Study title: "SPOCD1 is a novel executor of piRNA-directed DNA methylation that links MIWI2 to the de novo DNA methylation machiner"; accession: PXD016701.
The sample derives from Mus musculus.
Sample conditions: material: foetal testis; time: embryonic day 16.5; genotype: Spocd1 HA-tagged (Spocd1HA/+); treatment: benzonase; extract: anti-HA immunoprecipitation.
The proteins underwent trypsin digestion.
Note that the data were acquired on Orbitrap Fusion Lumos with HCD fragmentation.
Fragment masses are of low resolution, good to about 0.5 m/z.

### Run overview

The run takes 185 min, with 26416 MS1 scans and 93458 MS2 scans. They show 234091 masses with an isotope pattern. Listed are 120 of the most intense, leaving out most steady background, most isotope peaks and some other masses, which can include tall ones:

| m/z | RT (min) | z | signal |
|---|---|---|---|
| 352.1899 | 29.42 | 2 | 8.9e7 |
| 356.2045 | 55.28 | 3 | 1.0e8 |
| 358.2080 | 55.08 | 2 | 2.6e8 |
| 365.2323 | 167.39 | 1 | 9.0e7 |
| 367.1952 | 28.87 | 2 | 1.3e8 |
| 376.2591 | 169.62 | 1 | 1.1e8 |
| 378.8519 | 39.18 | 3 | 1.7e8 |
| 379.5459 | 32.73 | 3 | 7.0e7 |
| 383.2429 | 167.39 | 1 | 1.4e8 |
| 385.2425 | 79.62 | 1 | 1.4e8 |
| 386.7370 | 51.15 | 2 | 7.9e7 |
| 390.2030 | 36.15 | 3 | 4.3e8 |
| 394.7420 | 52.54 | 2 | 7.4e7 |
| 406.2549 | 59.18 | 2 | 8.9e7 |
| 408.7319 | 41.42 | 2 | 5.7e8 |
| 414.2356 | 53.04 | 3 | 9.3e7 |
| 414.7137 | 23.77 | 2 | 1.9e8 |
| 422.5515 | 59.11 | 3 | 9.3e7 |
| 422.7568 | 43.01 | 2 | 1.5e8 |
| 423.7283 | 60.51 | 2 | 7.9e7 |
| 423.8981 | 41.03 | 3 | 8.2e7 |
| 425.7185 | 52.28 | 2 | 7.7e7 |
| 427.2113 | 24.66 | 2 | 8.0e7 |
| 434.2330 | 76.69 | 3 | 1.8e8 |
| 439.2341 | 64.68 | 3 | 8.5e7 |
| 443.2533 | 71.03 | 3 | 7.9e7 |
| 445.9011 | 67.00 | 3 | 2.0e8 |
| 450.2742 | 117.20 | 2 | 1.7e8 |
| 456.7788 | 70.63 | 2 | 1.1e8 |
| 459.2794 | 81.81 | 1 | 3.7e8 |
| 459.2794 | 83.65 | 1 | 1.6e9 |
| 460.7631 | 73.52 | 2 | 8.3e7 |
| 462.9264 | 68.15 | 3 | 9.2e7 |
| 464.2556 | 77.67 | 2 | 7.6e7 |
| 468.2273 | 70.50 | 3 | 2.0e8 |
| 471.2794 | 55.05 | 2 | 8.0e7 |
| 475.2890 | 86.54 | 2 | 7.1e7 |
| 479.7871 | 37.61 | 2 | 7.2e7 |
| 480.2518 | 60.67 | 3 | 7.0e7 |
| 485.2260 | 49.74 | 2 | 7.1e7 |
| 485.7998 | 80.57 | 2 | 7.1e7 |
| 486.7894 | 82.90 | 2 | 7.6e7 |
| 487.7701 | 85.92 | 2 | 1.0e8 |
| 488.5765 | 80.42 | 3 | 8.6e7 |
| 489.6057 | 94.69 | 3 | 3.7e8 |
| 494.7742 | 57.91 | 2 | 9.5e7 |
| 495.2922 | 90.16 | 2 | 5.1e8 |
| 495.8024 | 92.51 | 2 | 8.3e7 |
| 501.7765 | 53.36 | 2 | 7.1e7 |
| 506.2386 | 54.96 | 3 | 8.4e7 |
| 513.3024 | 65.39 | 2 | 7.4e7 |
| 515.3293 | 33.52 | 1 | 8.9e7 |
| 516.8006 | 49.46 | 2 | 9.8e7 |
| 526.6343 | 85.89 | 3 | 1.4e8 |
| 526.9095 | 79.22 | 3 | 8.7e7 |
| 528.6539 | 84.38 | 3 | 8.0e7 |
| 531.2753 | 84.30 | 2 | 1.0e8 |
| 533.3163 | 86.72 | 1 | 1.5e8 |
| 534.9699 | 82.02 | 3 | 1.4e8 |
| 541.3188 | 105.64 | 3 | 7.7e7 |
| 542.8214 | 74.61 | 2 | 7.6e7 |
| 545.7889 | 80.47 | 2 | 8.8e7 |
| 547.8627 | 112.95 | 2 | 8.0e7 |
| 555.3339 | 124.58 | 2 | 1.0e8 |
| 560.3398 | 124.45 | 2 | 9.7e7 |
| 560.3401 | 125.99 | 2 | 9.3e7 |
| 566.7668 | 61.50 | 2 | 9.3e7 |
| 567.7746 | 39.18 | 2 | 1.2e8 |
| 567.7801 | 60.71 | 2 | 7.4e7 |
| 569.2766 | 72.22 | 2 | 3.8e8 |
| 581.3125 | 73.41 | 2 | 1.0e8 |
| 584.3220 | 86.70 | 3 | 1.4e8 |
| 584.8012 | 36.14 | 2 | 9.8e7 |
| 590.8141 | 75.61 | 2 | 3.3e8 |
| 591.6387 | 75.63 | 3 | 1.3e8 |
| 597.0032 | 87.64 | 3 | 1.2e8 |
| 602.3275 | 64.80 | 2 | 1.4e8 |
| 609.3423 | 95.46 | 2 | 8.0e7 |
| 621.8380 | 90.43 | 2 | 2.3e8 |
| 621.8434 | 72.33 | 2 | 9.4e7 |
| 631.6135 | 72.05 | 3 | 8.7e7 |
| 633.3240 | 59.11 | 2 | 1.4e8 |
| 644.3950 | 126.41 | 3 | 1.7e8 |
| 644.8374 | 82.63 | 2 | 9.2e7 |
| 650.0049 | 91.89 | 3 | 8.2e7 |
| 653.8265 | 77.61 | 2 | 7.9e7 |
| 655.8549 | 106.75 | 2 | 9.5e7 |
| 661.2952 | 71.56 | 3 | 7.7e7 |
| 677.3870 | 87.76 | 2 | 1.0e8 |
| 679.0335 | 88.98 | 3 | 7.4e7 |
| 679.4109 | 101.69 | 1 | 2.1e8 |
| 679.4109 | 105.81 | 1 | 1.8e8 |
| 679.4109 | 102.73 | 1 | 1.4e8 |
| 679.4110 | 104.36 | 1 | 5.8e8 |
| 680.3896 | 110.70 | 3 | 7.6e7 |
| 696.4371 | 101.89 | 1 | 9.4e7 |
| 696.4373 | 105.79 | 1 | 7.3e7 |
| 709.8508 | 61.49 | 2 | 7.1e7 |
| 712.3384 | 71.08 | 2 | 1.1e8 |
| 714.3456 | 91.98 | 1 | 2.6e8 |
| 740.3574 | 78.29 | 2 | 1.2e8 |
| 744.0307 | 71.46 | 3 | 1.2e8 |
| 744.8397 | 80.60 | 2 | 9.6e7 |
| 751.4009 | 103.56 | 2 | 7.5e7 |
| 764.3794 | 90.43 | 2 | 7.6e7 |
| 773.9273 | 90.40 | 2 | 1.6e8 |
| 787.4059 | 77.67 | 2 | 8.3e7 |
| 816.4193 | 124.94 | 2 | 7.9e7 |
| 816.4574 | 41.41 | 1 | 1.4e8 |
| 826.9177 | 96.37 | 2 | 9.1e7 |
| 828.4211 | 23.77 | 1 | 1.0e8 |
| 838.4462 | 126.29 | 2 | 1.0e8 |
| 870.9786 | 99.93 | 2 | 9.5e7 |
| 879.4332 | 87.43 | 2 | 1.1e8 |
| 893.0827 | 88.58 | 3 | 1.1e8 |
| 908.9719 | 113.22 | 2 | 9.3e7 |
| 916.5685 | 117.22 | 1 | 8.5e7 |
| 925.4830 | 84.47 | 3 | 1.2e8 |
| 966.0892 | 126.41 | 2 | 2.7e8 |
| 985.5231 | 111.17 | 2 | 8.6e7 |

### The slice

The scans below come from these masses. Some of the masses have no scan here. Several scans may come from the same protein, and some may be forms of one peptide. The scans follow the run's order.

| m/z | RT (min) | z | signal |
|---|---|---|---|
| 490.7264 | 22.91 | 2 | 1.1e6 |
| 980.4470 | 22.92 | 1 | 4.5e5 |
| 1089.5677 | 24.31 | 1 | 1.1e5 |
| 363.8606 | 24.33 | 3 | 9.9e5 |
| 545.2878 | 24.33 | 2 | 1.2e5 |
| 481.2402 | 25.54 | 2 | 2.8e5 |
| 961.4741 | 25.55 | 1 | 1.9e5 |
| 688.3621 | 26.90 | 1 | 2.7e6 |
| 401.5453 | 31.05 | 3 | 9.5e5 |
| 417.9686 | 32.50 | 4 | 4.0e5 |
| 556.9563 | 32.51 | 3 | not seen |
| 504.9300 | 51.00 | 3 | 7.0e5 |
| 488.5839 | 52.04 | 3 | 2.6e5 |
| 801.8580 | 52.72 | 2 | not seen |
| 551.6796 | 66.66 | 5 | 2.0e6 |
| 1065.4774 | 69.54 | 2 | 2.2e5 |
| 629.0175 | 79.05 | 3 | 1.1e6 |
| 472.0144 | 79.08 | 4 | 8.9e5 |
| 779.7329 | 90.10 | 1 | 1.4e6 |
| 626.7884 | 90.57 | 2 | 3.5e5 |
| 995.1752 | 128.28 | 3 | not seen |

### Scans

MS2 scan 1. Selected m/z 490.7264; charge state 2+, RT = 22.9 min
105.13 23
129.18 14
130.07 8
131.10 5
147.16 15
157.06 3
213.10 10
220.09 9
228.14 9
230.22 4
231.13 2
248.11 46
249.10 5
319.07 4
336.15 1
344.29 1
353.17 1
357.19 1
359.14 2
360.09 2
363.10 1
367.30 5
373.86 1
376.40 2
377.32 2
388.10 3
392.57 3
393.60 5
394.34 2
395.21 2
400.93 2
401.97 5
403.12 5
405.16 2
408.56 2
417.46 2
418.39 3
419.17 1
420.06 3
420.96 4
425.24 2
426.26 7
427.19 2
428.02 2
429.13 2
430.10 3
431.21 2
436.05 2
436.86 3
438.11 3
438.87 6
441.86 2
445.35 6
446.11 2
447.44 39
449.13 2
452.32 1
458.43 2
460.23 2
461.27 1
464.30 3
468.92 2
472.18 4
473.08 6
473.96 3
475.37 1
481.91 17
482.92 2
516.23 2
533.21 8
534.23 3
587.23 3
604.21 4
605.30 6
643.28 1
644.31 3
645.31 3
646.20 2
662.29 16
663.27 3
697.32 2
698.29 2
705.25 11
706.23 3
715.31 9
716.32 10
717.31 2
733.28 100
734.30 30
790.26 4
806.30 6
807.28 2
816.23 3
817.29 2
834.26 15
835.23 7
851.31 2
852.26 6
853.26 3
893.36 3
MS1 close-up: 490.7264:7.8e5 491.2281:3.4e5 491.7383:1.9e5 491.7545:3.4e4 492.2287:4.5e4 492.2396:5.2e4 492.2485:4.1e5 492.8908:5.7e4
Sequence: SC[+57.0215]AERETK - 0.99
From: Protein FRG1 (Frg1, P97376)
Peak annotations: y(1)-H2O 129.18, y(1) 147.16, a(2) 220.09, y(2) 248.11, b(3) 319.07, y(3)-H2O 359.14, a(4) 420.06, b(4)-H2O 430.10, y(7)^2 447.44, p-H2O^2 481.91, y(4) 533.21, y(4) M+1 534.23, b(5)-NH3 587.23, b(5) 604.21, y(5)-H2O 644.31, y(5)-NH3 645.31, y(5) 662.29, y(5) M+1 663.27, a(6) 705.25, y(6)-H2O or b(6)-H2O 715.31, y(6)-NH3 or b(6)-NH3 716.32, y(6) or b(6) 733.28, a(7) 806.30, b(7)-H2O 816.23, b(7) 834.26, b(7) M+1 835.23, y(7) 893.36

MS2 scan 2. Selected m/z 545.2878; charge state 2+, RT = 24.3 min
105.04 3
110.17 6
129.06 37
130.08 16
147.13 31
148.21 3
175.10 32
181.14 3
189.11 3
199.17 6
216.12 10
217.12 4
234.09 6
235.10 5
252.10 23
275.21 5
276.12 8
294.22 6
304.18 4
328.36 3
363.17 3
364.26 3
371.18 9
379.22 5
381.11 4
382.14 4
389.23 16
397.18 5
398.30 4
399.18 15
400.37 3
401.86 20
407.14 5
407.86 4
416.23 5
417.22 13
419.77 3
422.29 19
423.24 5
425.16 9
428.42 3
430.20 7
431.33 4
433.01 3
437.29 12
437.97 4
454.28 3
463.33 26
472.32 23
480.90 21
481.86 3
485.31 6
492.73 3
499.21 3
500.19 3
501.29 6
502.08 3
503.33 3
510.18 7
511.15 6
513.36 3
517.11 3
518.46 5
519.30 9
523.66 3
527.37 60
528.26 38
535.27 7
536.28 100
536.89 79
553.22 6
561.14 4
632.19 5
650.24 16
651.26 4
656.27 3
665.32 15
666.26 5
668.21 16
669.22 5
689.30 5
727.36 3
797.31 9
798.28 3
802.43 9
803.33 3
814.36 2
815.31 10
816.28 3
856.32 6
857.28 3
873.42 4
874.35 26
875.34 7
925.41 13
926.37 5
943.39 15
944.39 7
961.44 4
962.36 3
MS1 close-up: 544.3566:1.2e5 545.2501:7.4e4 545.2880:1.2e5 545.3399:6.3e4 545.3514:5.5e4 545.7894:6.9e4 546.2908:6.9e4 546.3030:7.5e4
Sequence: ESAHKDFKK - 0.99
From: Fragile X messenger ribonucleoprotein 1 (Fmr1, P35922)
Peak annotations: y(1)-H2O 129.06, y(1) 147.13, a(2) 189.11, y(2) 275.21, y(6)^2 401.86, b(4)-H2O 407.14, y(3) 422.29, y(3) M+1 423.24, b(4) 425.16, y(7)^2 437.29, y(8)^2 480.90, y(4)-H2O 519.30, b(5)-H2O 535.27, p-H2O^2 536.28, b(5) 553.22, b(6)-H2O 650.24, y(5) 665.32, y(5) M+1 666.26, b(6) 668.21, b(6) M+1 669.22, b(7)-H2O 797.31, y(6) 802.43, y(6) M+1 803.33, b(7) 815.31, b(7) M+1 816.28, y(7) 873.42, b(8)-H2O 925.41, b(8) 943.39, b(8) M+1 944.39

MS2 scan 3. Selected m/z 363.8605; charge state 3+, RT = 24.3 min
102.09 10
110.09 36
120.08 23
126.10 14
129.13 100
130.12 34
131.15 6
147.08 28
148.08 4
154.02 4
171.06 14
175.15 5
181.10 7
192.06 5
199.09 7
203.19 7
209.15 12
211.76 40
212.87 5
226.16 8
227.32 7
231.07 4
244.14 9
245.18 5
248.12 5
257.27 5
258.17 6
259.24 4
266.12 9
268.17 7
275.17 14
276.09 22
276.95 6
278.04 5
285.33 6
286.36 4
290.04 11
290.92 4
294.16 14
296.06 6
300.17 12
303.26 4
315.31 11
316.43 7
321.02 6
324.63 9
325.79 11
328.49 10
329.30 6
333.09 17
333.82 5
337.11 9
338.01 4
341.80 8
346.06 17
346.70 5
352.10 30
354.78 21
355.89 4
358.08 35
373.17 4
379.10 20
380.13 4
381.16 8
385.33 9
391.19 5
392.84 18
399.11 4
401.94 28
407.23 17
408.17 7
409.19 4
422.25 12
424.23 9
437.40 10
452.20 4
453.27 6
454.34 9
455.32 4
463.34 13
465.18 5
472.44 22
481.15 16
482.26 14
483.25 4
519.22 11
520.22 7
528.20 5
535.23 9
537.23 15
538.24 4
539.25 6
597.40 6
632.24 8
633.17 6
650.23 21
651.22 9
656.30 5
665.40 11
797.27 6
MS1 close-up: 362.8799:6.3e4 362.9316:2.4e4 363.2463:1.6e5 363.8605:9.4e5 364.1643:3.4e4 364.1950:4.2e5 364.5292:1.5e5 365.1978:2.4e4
Same neutral mass as scan 2, at another charge and at about the same time. Shared peaks include that scan's y(1), y(2), y(3), y(5), y(6)^2 and y(7)^2.
Sequence: ESAHKDFKK - 0.99
From: Fragile X messenger ribonucleoprotein 1 (Fmr1, P35922)
Peak annotations: a(1) 102.09, immonium H 110.09, immonium F 120.08, y(1)-H2O 129.13, y(1) 147.08, b(2)-H2O 199.09, y(3)^2 211.76, y(2) 275.17, b(6)-H2O^2 325.79, y(5)^2 333.09, p-H2O^3 358.08, y(6)^2 401.94, y(3) 422.25, y(7)^2 437.40, y(4) 537.23, y(4) M+1 538.24, y(5) 665.40

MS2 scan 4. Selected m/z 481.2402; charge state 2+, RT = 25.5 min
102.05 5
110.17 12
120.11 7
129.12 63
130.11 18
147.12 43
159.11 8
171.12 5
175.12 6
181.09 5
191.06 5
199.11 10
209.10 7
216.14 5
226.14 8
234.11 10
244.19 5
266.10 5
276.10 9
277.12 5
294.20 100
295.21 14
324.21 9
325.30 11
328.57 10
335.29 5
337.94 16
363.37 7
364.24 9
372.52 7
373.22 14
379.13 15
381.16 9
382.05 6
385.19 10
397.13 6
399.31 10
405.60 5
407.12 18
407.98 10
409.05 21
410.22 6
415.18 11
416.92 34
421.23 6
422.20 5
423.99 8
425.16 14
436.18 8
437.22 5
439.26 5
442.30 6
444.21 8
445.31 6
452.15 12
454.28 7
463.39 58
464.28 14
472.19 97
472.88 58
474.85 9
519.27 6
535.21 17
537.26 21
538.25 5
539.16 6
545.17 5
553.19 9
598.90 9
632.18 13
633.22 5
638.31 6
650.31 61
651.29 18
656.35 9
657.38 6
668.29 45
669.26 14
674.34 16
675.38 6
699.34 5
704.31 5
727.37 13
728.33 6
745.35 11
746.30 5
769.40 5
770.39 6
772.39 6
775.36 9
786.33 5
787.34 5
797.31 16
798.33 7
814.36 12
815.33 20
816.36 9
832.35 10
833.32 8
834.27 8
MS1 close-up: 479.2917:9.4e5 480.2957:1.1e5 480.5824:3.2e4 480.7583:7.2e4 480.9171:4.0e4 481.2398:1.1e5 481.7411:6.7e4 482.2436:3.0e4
Relative to scan 3, this peptide measures about 128.09 Da lighter. Recurring here: scan 3's y(1). Shifted by that mass, divided by the ion's charge: scan 3's y(3) to 294.20 (y(2) here), y(4) to 409.05 (y(3) here), y(5) to 537.26 (y(4) here), y(7)^2 to 373.22 (y(6)^2 here).
Sequence: ESAHKDFK - 0.99
From: Fragile X messenger ribonucleoprotein 1 (Fmr1, P35922)
Peak annotations: a(1) 102.05, immonium H 110.17, immonium F 120.11, y(1)-H2O 129.12, y(1) 147.12, b(2)-H2O 199.11, y(2)-H2O 276.10, y(2) 294.20, y(6)^2 373.22, a(4) 397.13, b(4)-H2O 407.12, y(3) 409.05, y(3) M+1 410.22, y(7)^2 416.92, b(4) 425.16, p-H2O^2 472.19, y(4)-H2O 519.27, b(5)-H2O 535.21, y(4) 537.26, y(4) M+1 538.25, b(5) 553.19, b(6)-H2O 650.31, y(5)-H2O 656.35, b(6) 668.29, b(6) M+1 669.26, y(5) 674.34, y(5) M+1 675.38, y(6)-H2O 727.37, y(6) 745.35, y(6) M+1 746.30, b(7)-H2O 797.31, y(7)-H2O 814.36, b(7) 815.33, b(7) M+1 816.36, y(7) 832.35

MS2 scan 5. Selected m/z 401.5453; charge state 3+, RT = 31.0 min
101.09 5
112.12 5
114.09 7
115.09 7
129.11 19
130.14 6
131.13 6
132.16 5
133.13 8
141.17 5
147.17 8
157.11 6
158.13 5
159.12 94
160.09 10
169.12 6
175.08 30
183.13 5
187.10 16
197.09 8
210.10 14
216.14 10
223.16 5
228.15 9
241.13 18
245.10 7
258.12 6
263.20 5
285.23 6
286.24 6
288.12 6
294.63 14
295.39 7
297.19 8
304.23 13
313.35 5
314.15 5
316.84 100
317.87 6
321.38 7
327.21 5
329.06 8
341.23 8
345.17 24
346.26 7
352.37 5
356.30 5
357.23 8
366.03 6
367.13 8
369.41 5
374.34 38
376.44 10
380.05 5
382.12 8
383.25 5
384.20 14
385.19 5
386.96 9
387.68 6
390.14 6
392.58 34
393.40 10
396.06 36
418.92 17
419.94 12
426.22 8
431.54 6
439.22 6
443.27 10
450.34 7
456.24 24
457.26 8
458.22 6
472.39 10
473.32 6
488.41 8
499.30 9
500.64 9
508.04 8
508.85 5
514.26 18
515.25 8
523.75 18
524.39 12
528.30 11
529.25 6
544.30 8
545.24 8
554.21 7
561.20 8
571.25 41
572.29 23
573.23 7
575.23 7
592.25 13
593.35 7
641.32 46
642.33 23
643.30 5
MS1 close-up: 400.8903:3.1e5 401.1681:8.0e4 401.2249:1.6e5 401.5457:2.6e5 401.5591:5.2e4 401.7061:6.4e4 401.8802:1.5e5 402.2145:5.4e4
Sequence: RALDDTARER - 0.90
From: Lamin-B1 (Lmnb1, P14733)
Peak annotations: a(1) 129.11, y(1) 175.08, b(2)-H2O 210.10, b(2) 228.15, y(2) 304.23, y(5)^2 316.84, b(3) 341.23, y(6)^2 374.34, b(4) 456.24, b(4) M+1 457.26, y(9)^2 523.75, b(5) 571.25

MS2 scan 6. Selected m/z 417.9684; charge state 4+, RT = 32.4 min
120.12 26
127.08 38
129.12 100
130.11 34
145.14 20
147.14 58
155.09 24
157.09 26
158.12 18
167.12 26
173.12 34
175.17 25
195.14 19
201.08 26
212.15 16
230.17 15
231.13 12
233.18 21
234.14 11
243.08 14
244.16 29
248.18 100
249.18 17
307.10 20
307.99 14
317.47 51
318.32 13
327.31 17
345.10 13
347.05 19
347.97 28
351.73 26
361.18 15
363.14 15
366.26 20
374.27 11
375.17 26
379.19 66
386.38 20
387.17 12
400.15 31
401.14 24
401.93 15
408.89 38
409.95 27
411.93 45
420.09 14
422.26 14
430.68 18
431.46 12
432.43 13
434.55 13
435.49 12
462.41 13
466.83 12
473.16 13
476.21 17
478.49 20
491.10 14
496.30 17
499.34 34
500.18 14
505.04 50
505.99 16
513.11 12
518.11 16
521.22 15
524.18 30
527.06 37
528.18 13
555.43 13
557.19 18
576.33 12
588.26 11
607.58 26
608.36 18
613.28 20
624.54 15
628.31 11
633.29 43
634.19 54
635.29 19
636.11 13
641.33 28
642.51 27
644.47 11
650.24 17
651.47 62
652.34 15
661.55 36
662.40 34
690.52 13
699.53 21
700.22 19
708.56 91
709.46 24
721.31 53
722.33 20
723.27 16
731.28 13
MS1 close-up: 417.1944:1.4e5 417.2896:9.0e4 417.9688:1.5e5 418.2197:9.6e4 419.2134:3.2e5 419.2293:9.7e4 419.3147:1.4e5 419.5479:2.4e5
Sequence: VGPNSSEEKKHLDTK - 0.99
From: Fragile X messenger ribonucleoprotein 1 (Fmr1, P35922)
Peak annotations: a(2) or y(1)-H2O 129.12, y(1) 147.14, b(2) 157.09, y(2) 248.18, y(3) 363.14, y(4) 476.21, y(13)^3 505.04, y(5) 613.28, y(11)^2 651.47, y(12)^2 708.56

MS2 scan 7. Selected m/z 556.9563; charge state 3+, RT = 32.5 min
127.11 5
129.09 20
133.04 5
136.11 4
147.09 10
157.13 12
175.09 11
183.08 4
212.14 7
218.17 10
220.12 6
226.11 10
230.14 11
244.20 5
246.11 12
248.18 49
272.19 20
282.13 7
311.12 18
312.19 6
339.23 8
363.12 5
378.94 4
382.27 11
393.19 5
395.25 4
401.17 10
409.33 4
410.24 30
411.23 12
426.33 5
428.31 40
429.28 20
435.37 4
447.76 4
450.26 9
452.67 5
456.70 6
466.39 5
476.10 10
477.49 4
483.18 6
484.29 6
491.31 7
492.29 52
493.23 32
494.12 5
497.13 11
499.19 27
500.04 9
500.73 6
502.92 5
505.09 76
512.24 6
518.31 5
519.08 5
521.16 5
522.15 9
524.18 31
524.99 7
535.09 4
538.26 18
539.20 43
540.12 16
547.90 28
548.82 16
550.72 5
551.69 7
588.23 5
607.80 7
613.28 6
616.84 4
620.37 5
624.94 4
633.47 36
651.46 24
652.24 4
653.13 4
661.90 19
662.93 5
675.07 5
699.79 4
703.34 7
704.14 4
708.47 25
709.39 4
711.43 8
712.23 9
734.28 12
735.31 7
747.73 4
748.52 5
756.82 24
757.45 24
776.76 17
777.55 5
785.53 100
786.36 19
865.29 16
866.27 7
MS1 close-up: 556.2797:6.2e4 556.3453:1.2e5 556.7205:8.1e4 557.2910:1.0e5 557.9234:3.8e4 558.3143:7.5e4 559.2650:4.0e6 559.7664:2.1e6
Same neutral mass as scan 6, at another charge and at about the same time. The peaks in common include scan 6's y(1), y(2), y(3), y(4), y(5), y(11)^2, y(12)^2 and y(13)^3.
Sequence: VGPNSSEEKKHLDTK - 0.99
From: Fragile X messenger ribonucleoprotein 1 (Fmr1, P35922)
Peak annotations: a(2) or y(1)-H2O 129.09, y(1) 147.09, b(2) 157.13, a(3) 226.11, y(2)-H2O 230.14, y(2) 248.18, y(3) 363.12, b(8)^2 401.17, y(4) 476.10, y(13)^3 505.09, y(14)^3 or b(6)-H2O 524.18, y(5) 613.28, y(11)^2 651.46, y(12)^2 708.47, y(13)^2 756.82, y(14)^2 785.53

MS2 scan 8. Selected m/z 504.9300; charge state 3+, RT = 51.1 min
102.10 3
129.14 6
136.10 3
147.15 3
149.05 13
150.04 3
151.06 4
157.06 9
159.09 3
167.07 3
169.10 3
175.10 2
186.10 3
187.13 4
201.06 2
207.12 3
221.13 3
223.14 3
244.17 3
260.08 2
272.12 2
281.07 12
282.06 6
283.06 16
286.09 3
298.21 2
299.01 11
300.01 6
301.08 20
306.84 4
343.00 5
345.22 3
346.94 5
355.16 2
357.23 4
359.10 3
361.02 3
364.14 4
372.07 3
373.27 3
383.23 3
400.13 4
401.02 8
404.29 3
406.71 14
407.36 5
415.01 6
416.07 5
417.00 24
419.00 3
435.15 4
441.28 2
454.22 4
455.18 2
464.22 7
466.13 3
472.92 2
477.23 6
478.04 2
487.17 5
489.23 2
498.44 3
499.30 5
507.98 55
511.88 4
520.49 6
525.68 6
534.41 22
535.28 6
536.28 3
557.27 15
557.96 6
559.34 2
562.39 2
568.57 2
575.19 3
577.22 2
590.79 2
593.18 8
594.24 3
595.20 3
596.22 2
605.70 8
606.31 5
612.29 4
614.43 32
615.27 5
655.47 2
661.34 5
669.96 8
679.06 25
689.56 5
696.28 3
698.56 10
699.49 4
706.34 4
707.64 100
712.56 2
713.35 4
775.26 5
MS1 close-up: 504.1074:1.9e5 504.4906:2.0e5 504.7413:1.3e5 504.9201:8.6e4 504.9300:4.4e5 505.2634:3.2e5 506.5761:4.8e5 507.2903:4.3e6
Sequence: VGENVSDVTPSRPR - 0.99
From: Gamma-tubulin complex component 6 (Tubgcp6, G5E8P0)
Peak annotations: b(2) 157.06, y(1) 175.10, y(2) 272.12, b(3) 286.09, b(4) 400.13, y(7)^2 406.71, y(9)^2 507.98, b(11)-H2O^2 534.41, y(10)^2 557.27, y(11)^2 614.43, y(12)^2 679.06, y(13)-H2O^2 698.56, y(13)^2 707.64, y(6) 713.35

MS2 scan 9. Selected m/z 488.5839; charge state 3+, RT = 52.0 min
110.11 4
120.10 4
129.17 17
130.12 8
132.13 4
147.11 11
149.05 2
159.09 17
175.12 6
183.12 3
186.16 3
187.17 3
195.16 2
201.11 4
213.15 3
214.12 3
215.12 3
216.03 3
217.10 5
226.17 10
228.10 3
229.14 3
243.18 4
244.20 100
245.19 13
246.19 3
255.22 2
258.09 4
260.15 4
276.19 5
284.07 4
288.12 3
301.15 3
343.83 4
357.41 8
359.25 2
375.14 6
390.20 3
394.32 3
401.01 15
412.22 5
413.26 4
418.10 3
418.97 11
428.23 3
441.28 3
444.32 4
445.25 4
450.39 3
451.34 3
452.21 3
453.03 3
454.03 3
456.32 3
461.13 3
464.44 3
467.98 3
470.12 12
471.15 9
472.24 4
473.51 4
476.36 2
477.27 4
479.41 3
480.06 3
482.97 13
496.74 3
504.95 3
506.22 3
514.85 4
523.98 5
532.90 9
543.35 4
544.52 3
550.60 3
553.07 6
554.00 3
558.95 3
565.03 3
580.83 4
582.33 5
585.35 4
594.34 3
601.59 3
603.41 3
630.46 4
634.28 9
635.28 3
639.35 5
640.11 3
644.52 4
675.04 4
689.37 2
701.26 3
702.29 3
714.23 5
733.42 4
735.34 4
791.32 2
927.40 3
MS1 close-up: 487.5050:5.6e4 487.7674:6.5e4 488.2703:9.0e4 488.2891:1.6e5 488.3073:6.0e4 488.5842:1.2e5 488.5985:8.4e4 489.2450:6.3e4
Sequence: WNVHGHVSEASIK - 0.99
From: Gamma-tubulin complex component 6 (Tubgcp6, G5E8P0)
Peak annotations: immonium H 110.11, y(1)-H2O 129.17, y(1) 147.11, immonium W 159.09, y(2) 260.15, b(2) 301.15, b(6)-H2O^2 357.41, p-H2O^3 482.97, y(10)^2 532.90, y(6) 634.28, y(6) M+1 635.28, y(7) 733.42, y(9) 927.40

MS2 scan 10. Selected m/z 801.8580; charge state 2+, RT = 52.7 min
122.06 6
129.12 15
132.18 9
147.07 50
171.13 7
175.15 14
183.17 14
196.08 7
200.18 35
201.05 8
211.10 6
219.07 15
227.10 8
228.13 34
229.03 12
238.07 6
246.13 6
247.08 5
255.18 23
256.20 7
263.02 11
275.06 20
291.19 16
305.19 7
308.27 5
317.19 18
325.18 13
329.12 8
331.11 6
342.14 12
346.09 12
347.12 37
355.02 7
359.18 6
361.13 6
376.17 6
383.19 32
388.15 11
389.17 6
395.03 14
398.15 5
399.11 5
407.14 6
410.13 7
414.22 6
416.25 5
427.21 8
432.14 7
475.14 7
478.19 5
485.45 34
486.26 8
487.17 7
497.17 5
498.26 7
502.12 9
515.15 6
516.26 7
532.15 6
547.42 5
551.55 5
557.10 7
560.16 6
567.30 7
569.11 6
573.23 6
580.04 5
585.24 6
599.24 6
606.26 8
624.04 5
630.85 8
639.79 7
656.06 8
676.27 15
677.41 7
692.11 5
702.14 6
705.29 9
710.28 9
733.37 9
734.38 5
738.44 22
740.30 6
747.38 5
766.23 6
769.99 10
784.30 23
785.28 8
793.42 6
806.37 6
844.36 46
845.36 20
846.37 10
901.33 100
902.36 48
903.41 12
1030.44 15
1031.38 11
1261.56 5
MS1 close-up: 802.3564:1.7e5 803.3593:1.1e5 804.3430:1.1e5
Sequence: NLNC[+57.0215]AEGPAC[+57.0215]QAAAR - 0.99
From: Gamma-tubulin complex component 5 (Tubgcp5, Q8BKN5)
Peak annotations: y(1) 175.15, a(2) 200.18, b(2)-NH3 211.10, b(2) 228.13, y(2) 246.13, y(3) 317.19, b(3)-NH3 325.18, b(3) 342.14, y(4) 388.15, y(5)-H2O 498.26, b(4) 502.12, y(5) 516.26, b(5) 573.23, y(6) 676.27, y(6) M+1 677.41, y(7) 747.38, y(8) 844.36, y(8) M+1 845.36, y(9) 901.33, y(9) M+1 902.36, y(10) 1030.44, y(10) M+1 1031.38, y(12) 1261.56

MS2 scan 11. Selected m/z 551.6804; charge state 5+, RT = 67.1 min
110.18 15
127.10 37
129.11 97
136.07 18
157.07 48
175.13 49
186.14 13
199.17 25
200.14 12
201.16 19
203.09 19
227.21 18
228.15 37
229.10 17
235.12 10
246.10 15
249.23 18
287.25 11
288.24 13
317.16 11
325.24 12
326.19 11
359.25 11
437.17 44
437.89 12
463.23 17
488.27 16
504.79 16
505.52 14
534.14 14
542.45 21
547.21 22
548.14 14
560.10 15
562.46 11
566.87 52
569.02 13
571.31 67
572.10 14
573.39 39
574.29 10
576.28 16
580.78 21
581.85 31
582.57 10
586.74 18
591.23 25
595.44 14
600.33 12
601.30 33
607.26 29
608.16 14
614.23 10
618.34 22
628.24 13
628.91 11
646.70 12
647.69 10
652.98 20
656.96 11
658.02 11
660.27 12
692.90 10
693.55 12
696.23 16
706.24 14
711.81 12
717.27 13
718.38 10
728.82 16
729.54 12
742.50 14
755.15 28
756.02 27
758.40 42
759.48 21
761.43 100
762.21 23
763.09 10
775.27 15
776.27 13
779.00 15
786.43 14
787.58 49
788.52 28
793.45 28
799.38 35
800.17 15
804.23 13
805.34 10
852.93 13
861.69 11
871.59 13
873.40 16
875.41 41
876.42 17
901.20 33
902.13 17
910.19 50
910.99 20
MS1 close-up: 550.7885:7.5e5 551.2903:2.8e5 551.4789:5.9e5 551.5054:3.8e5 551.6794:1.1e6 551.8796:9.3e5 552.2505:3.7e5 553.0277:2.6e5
Sequence: none found

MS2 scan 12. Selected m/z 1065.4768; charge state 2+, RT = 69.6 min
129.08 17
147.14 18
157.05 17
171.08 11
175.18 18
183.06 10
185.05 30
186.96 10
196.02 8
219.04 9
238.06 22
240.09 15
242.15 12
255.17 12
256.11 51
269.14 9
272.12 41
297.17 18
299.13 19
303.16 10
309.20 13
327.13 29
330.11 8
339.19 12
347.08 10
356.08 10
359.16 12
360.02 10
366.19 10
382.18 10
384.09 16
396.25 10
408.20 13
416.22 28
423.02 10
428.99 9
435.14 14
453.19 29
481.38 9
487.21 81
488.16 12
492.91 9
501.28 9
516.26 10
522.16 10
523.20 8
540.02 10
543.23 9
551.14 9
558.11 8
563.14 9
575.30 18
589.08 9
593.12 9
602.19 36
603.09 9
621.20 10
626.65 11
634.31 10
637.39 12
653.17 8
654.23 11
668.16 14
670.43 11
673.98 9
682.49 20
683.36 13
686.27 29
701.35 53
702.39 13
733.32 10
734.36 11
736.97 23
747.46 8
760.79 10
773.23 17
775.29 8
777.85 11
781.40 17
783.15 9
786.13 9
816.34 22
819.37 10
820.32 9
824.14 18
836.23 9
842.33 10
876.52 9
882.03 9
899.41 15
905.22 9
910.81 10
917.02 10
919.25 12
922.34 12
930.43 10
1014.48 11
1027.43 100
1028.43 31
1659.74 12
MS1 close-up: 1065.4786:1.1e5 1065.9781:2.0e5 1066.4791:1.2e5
Sequence: SPAAGSSQSSGWPNDVDAGSPR - 0.99
From: Isoform NFIX2 of Nuclear factor 1 X-type (Nfix, P70257-2) (or a close relative)
Peak annotations: a(2) or y(1)-H2O 157.05, y(1) 175.18, b(2) 185.05, b(3)-H2O 238.06, b(3) 256.11, y(2) 272.12, a(4) 299.13, b(4)-H2O 309.20, b(4) 327.13, a(5) 356.08, y(3) 359.16, b(5)-H2O 366.19, b(5) 384.09, y(4) 416.22, b(6)-H2O 453.19, y(5) 487.21, y(5) M+1 488.16, b(7) 558.11, y(6) 602.19, y(6) M+1 603.09, b(8)-H2O 668.16, b(8) 686.27, y(7) 701.35, y(7) M+1 702.39, b(9) 773.23, y(8) 816.34, b(10)-H2O 842.33, b(11)-H2O 899.41, y(9) 930.43, y(10) 1027.43, y(10) M+1 1028.43, y(16) 1659.74

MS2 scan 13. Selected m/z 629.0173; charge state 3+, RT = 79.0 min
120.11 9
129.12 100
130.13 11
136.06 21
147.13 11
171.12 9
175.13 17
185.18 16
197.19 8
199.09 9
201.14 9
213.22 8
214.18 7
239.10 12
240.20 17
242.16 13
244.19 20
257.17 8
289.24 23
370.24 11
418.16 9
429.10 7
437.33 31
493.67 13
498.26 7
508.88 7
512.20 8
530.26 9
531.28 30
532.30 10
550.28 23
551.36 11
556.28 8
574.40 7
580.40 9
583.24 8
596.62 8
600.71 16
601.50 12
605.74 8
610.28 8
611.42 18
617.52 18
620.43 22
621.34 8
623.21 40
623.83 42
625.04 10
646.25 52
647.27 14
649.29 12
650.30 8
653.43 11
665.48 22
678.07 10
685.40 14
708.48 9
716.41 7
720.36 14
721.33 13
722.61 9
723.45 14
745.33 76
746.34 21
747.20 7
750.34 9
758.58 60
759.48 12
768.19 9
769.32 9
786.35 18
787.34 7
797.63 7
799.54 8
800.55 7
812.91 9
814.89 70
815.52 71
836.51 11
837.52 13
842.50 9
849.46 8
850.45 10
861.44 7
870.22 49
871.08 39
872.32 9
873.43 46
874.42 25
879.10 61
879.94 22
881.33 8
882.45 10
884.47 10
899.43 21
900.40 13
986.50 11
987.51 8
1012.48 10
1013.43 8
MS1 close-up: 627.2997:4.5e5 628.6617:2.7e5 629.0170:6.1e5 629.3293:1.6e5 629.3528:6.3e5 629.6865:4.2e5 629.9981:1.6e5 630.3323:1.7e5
Sequence: KQLADETLLKVDLENR - 0.99
From: Lamin-B1 (Lmnb1, P14733)
Peak annotations: b(2)^2 129.12, y(1) 175.13, b(2)-H2O 239.10, b(2) 257.17, y(2) 289.24, b(3) 370.24, y(3) 418.16, y(7)^2 437.33, y(8)^2 493.67, y(4) 531.28, y(4) M+1 532.30, y(9)^2 550.28, b(5) 556.28, y(10)^2 600.71, b(11)-H2O^2 611.42, b(11)^2 620.43, p-H2O^3 623.21, y(5) 646.25, y(5) M+1 647.27, y(11)^2 665.48, b(12)^2 678.07, b(6) 685.40, y(6) 745.33, y(6) M+1 746.34, y(13)^2 758.58, b(7)-NH3 769.32, b(7) 786.35, b(7) M+1 787.34, y(14)^2 814.89, y(7) 873.43, y(7) M+1 874.42, y(15)^2 879.10, b(8)-H2O 881.33, b(8) 899.43, b(8) M+1 900.40, y(8) 986.50, y(8) M+1 987.51, b(9) 1012.48

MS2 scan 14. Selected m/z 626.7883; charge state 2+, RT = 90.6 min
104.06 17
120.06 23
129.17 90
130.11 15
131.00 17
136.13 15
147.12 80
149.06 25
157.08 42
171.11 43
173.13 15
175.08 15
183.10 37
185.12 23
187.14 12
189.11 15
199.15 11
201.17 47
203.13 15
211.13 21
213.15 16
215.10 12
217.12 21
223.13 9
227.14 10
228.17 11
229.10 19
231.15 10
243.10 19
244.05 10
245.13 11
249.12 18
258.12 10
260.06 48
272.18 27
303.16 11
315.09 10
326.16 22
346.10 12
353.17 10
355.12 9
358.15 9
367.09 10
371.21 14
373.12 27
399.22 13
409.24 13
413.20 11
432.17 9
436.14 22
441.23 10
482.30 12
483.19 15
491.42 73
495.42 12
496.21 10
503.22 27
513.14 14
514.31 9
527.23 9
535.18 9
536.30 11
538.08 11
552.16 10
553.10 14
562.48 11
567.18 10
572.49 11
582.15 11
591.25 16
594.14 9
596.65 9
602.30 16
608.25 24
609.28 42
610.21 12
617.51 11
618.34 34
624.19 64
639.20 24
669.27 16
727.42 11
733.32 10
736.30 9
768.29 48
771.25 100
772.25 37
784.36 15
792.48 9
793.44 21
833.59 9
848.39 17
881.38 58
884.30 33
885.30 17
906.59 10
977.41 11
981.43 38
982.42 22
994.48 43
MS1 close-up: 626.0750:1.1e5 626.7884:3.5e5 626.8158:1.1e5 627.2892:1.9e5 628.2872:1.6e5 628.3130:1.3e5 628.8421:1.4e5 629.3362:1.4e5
Sequence: GVDPLFGMC[+57.0215]EK - 0.99
From: Integrator complex subunit 4 (Ints4, Q8CIM8)
Peak annotations: immonium M 104.06, immonium F 120.06, a(2) or y(1)-H2O 129.17, y(1) 147.12, b(2) 157.08, y(2)-H2O 258.12, b(3) 272.18, y(3) 436.14, b(5) 482.30, y(8)^2 491.42, y(4) 567.18, y(5) 624.19, y(6) 771.25, y(6) M+1 772.25, y(7) 884.30, y(7) M+1 885.30, b(9) 977.41, y(8) 981.43, y(8) M+1 982.42

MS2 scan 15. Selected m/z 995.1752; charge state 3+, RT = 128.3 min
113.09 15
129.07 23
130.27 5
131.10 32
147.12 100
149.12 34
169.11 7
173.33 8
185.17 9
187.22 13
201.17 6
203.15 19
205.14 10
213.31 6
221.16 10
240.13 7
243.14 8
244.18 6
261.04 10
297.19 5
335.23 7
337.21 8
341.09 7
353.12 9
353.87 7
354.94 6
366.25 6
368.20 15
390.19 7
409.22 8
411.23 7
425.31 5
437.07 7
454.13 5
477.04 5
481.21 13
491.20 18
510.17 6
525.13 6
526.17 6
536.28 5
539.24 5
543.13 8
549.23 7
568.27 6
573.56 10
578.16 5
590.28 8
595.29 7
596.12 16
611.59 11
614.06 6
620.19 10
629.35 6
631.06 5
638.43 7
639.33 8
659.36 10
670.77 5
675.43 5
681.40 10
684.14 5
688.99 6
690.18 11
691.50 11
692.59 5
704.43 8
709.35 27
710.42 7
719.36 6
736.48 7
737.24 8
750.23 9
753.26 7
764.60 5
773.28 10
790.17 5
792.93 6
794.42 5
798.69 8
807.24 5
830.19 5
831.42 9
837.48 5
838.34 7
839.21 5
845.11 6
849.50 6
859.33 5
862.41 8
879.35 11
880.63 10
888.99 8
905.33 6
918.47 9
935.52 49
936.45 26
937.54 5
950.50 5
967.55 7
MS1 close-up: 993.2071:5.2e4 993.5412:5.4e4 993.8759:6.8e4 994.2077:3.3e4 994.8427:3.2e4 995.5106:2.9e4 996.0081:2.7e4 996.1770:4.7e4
Sequence: IDLPAGAAPPAAPDAGSDFTVIPTFVTENK selected as M+1 - 0.90
From: Centriolar coiled-coil protein of 110 kDa (Ccp110, Q7TSH4)
Peak annotations: y(1)-H2O 129.07, y(2)^2 131.10, y(1) 147.12, y(2)-H2O 243.14, y(2) 261.04, y(3) 390.19, y(4) 491.20, b(5) 510.17, b(6)-H2O 549.23, y(5) 590.28, a(8) 681.40, b(8) 709.35, b(8) M+1 710.42, y(6)-H2O 719.36, y(7) 838.34, b(20)^2 or y(8)-NH3 918.47, y(8) 935.52, y(8) M+1 936.45

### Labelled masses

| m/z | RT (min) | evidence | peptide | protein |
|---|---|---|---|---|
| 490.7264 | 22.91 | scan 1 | SC[+57.0215]AERETK | Frg1 |
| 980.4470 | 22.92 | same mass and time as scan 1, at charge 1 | SC[+57.0215]AERETK | Frg1 |
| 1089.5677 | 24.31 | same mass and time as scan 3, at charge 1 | ESAHKDFKK | Fmr1 |
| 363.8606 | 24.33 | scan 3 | ESAHKDFKK | Fmr1 |
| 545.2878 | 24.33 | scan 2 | ESAHKDFKK | Fmr1 |
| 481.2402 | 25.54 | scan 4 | ESAHKDFK | Fmr1 |
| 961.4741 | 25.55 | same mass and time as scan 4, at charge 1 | ESAHKDFK | Fmr1 |
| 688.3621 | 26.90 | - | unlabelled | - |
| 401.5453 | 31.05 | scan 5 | RALDDTARER | Lmnb1 |
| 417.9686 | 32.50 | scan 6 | VGPNSSEEKKHLDTK | Fmr1 |
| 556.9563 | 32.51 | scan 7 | VGPNSSEEKKHLDTK | Fmr1 |
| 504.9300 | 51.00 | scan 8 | VGENVSDVTPSRPR | Tubgcp6 |
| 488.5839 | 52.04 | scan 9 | WNVHGHVSEASIK | Tubgcp6 |
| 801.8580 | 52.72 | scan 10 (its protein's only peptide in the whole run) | NLNC[+57.0215]AEGPAC[+57.0215]QAAAR | Tubgcp5 (rests on one peptide) |
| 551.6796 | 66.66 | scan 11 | unlabelled | - |
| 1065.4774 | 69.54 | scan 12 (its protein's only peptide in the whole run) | SPAAGSSQSSGWPNDVDAGSPR | Nfix (or a close relative) (rests on one peptide) |
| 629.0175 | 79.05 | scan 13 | KQLADETLLKVDLENR | Lmnb1 |
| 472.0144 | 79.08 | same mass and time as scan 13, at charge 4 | KQLADETLLKVDLENR | Lmnb1 |
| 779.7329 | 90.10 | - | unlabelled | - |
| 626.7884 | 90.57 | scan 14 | GVDPLFGMC[+57.0215]EK | Ints4 |
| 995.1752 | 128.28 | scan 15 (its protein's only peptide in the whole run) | IDLPAGAAPPAAPDAGSDFTVIPTFVTENK selected as M+1 | Ccp110 (rests on one peptide) |

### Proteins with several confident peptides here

- Scans 2, 3, 4, 6 and 7: 3 peptides of Fragile X messenger ribonucleoprotein 1 (Fmr1, P35922). These scans cover residues 144-152 and 345-359 of its 614 residues.
- Scans 5 and 13: 2 peptides of Lamin-B1 (Lmnb1, P14733). These scans cover residues 92-101 and 183-198 of its 588 residues.
- Scans 8 and 9: 2 peptides of Gamma-tubulin complex component 6 (Tubgcp6, G5E8P0). These scans cover residues 1132-1158 of its 1769 residues.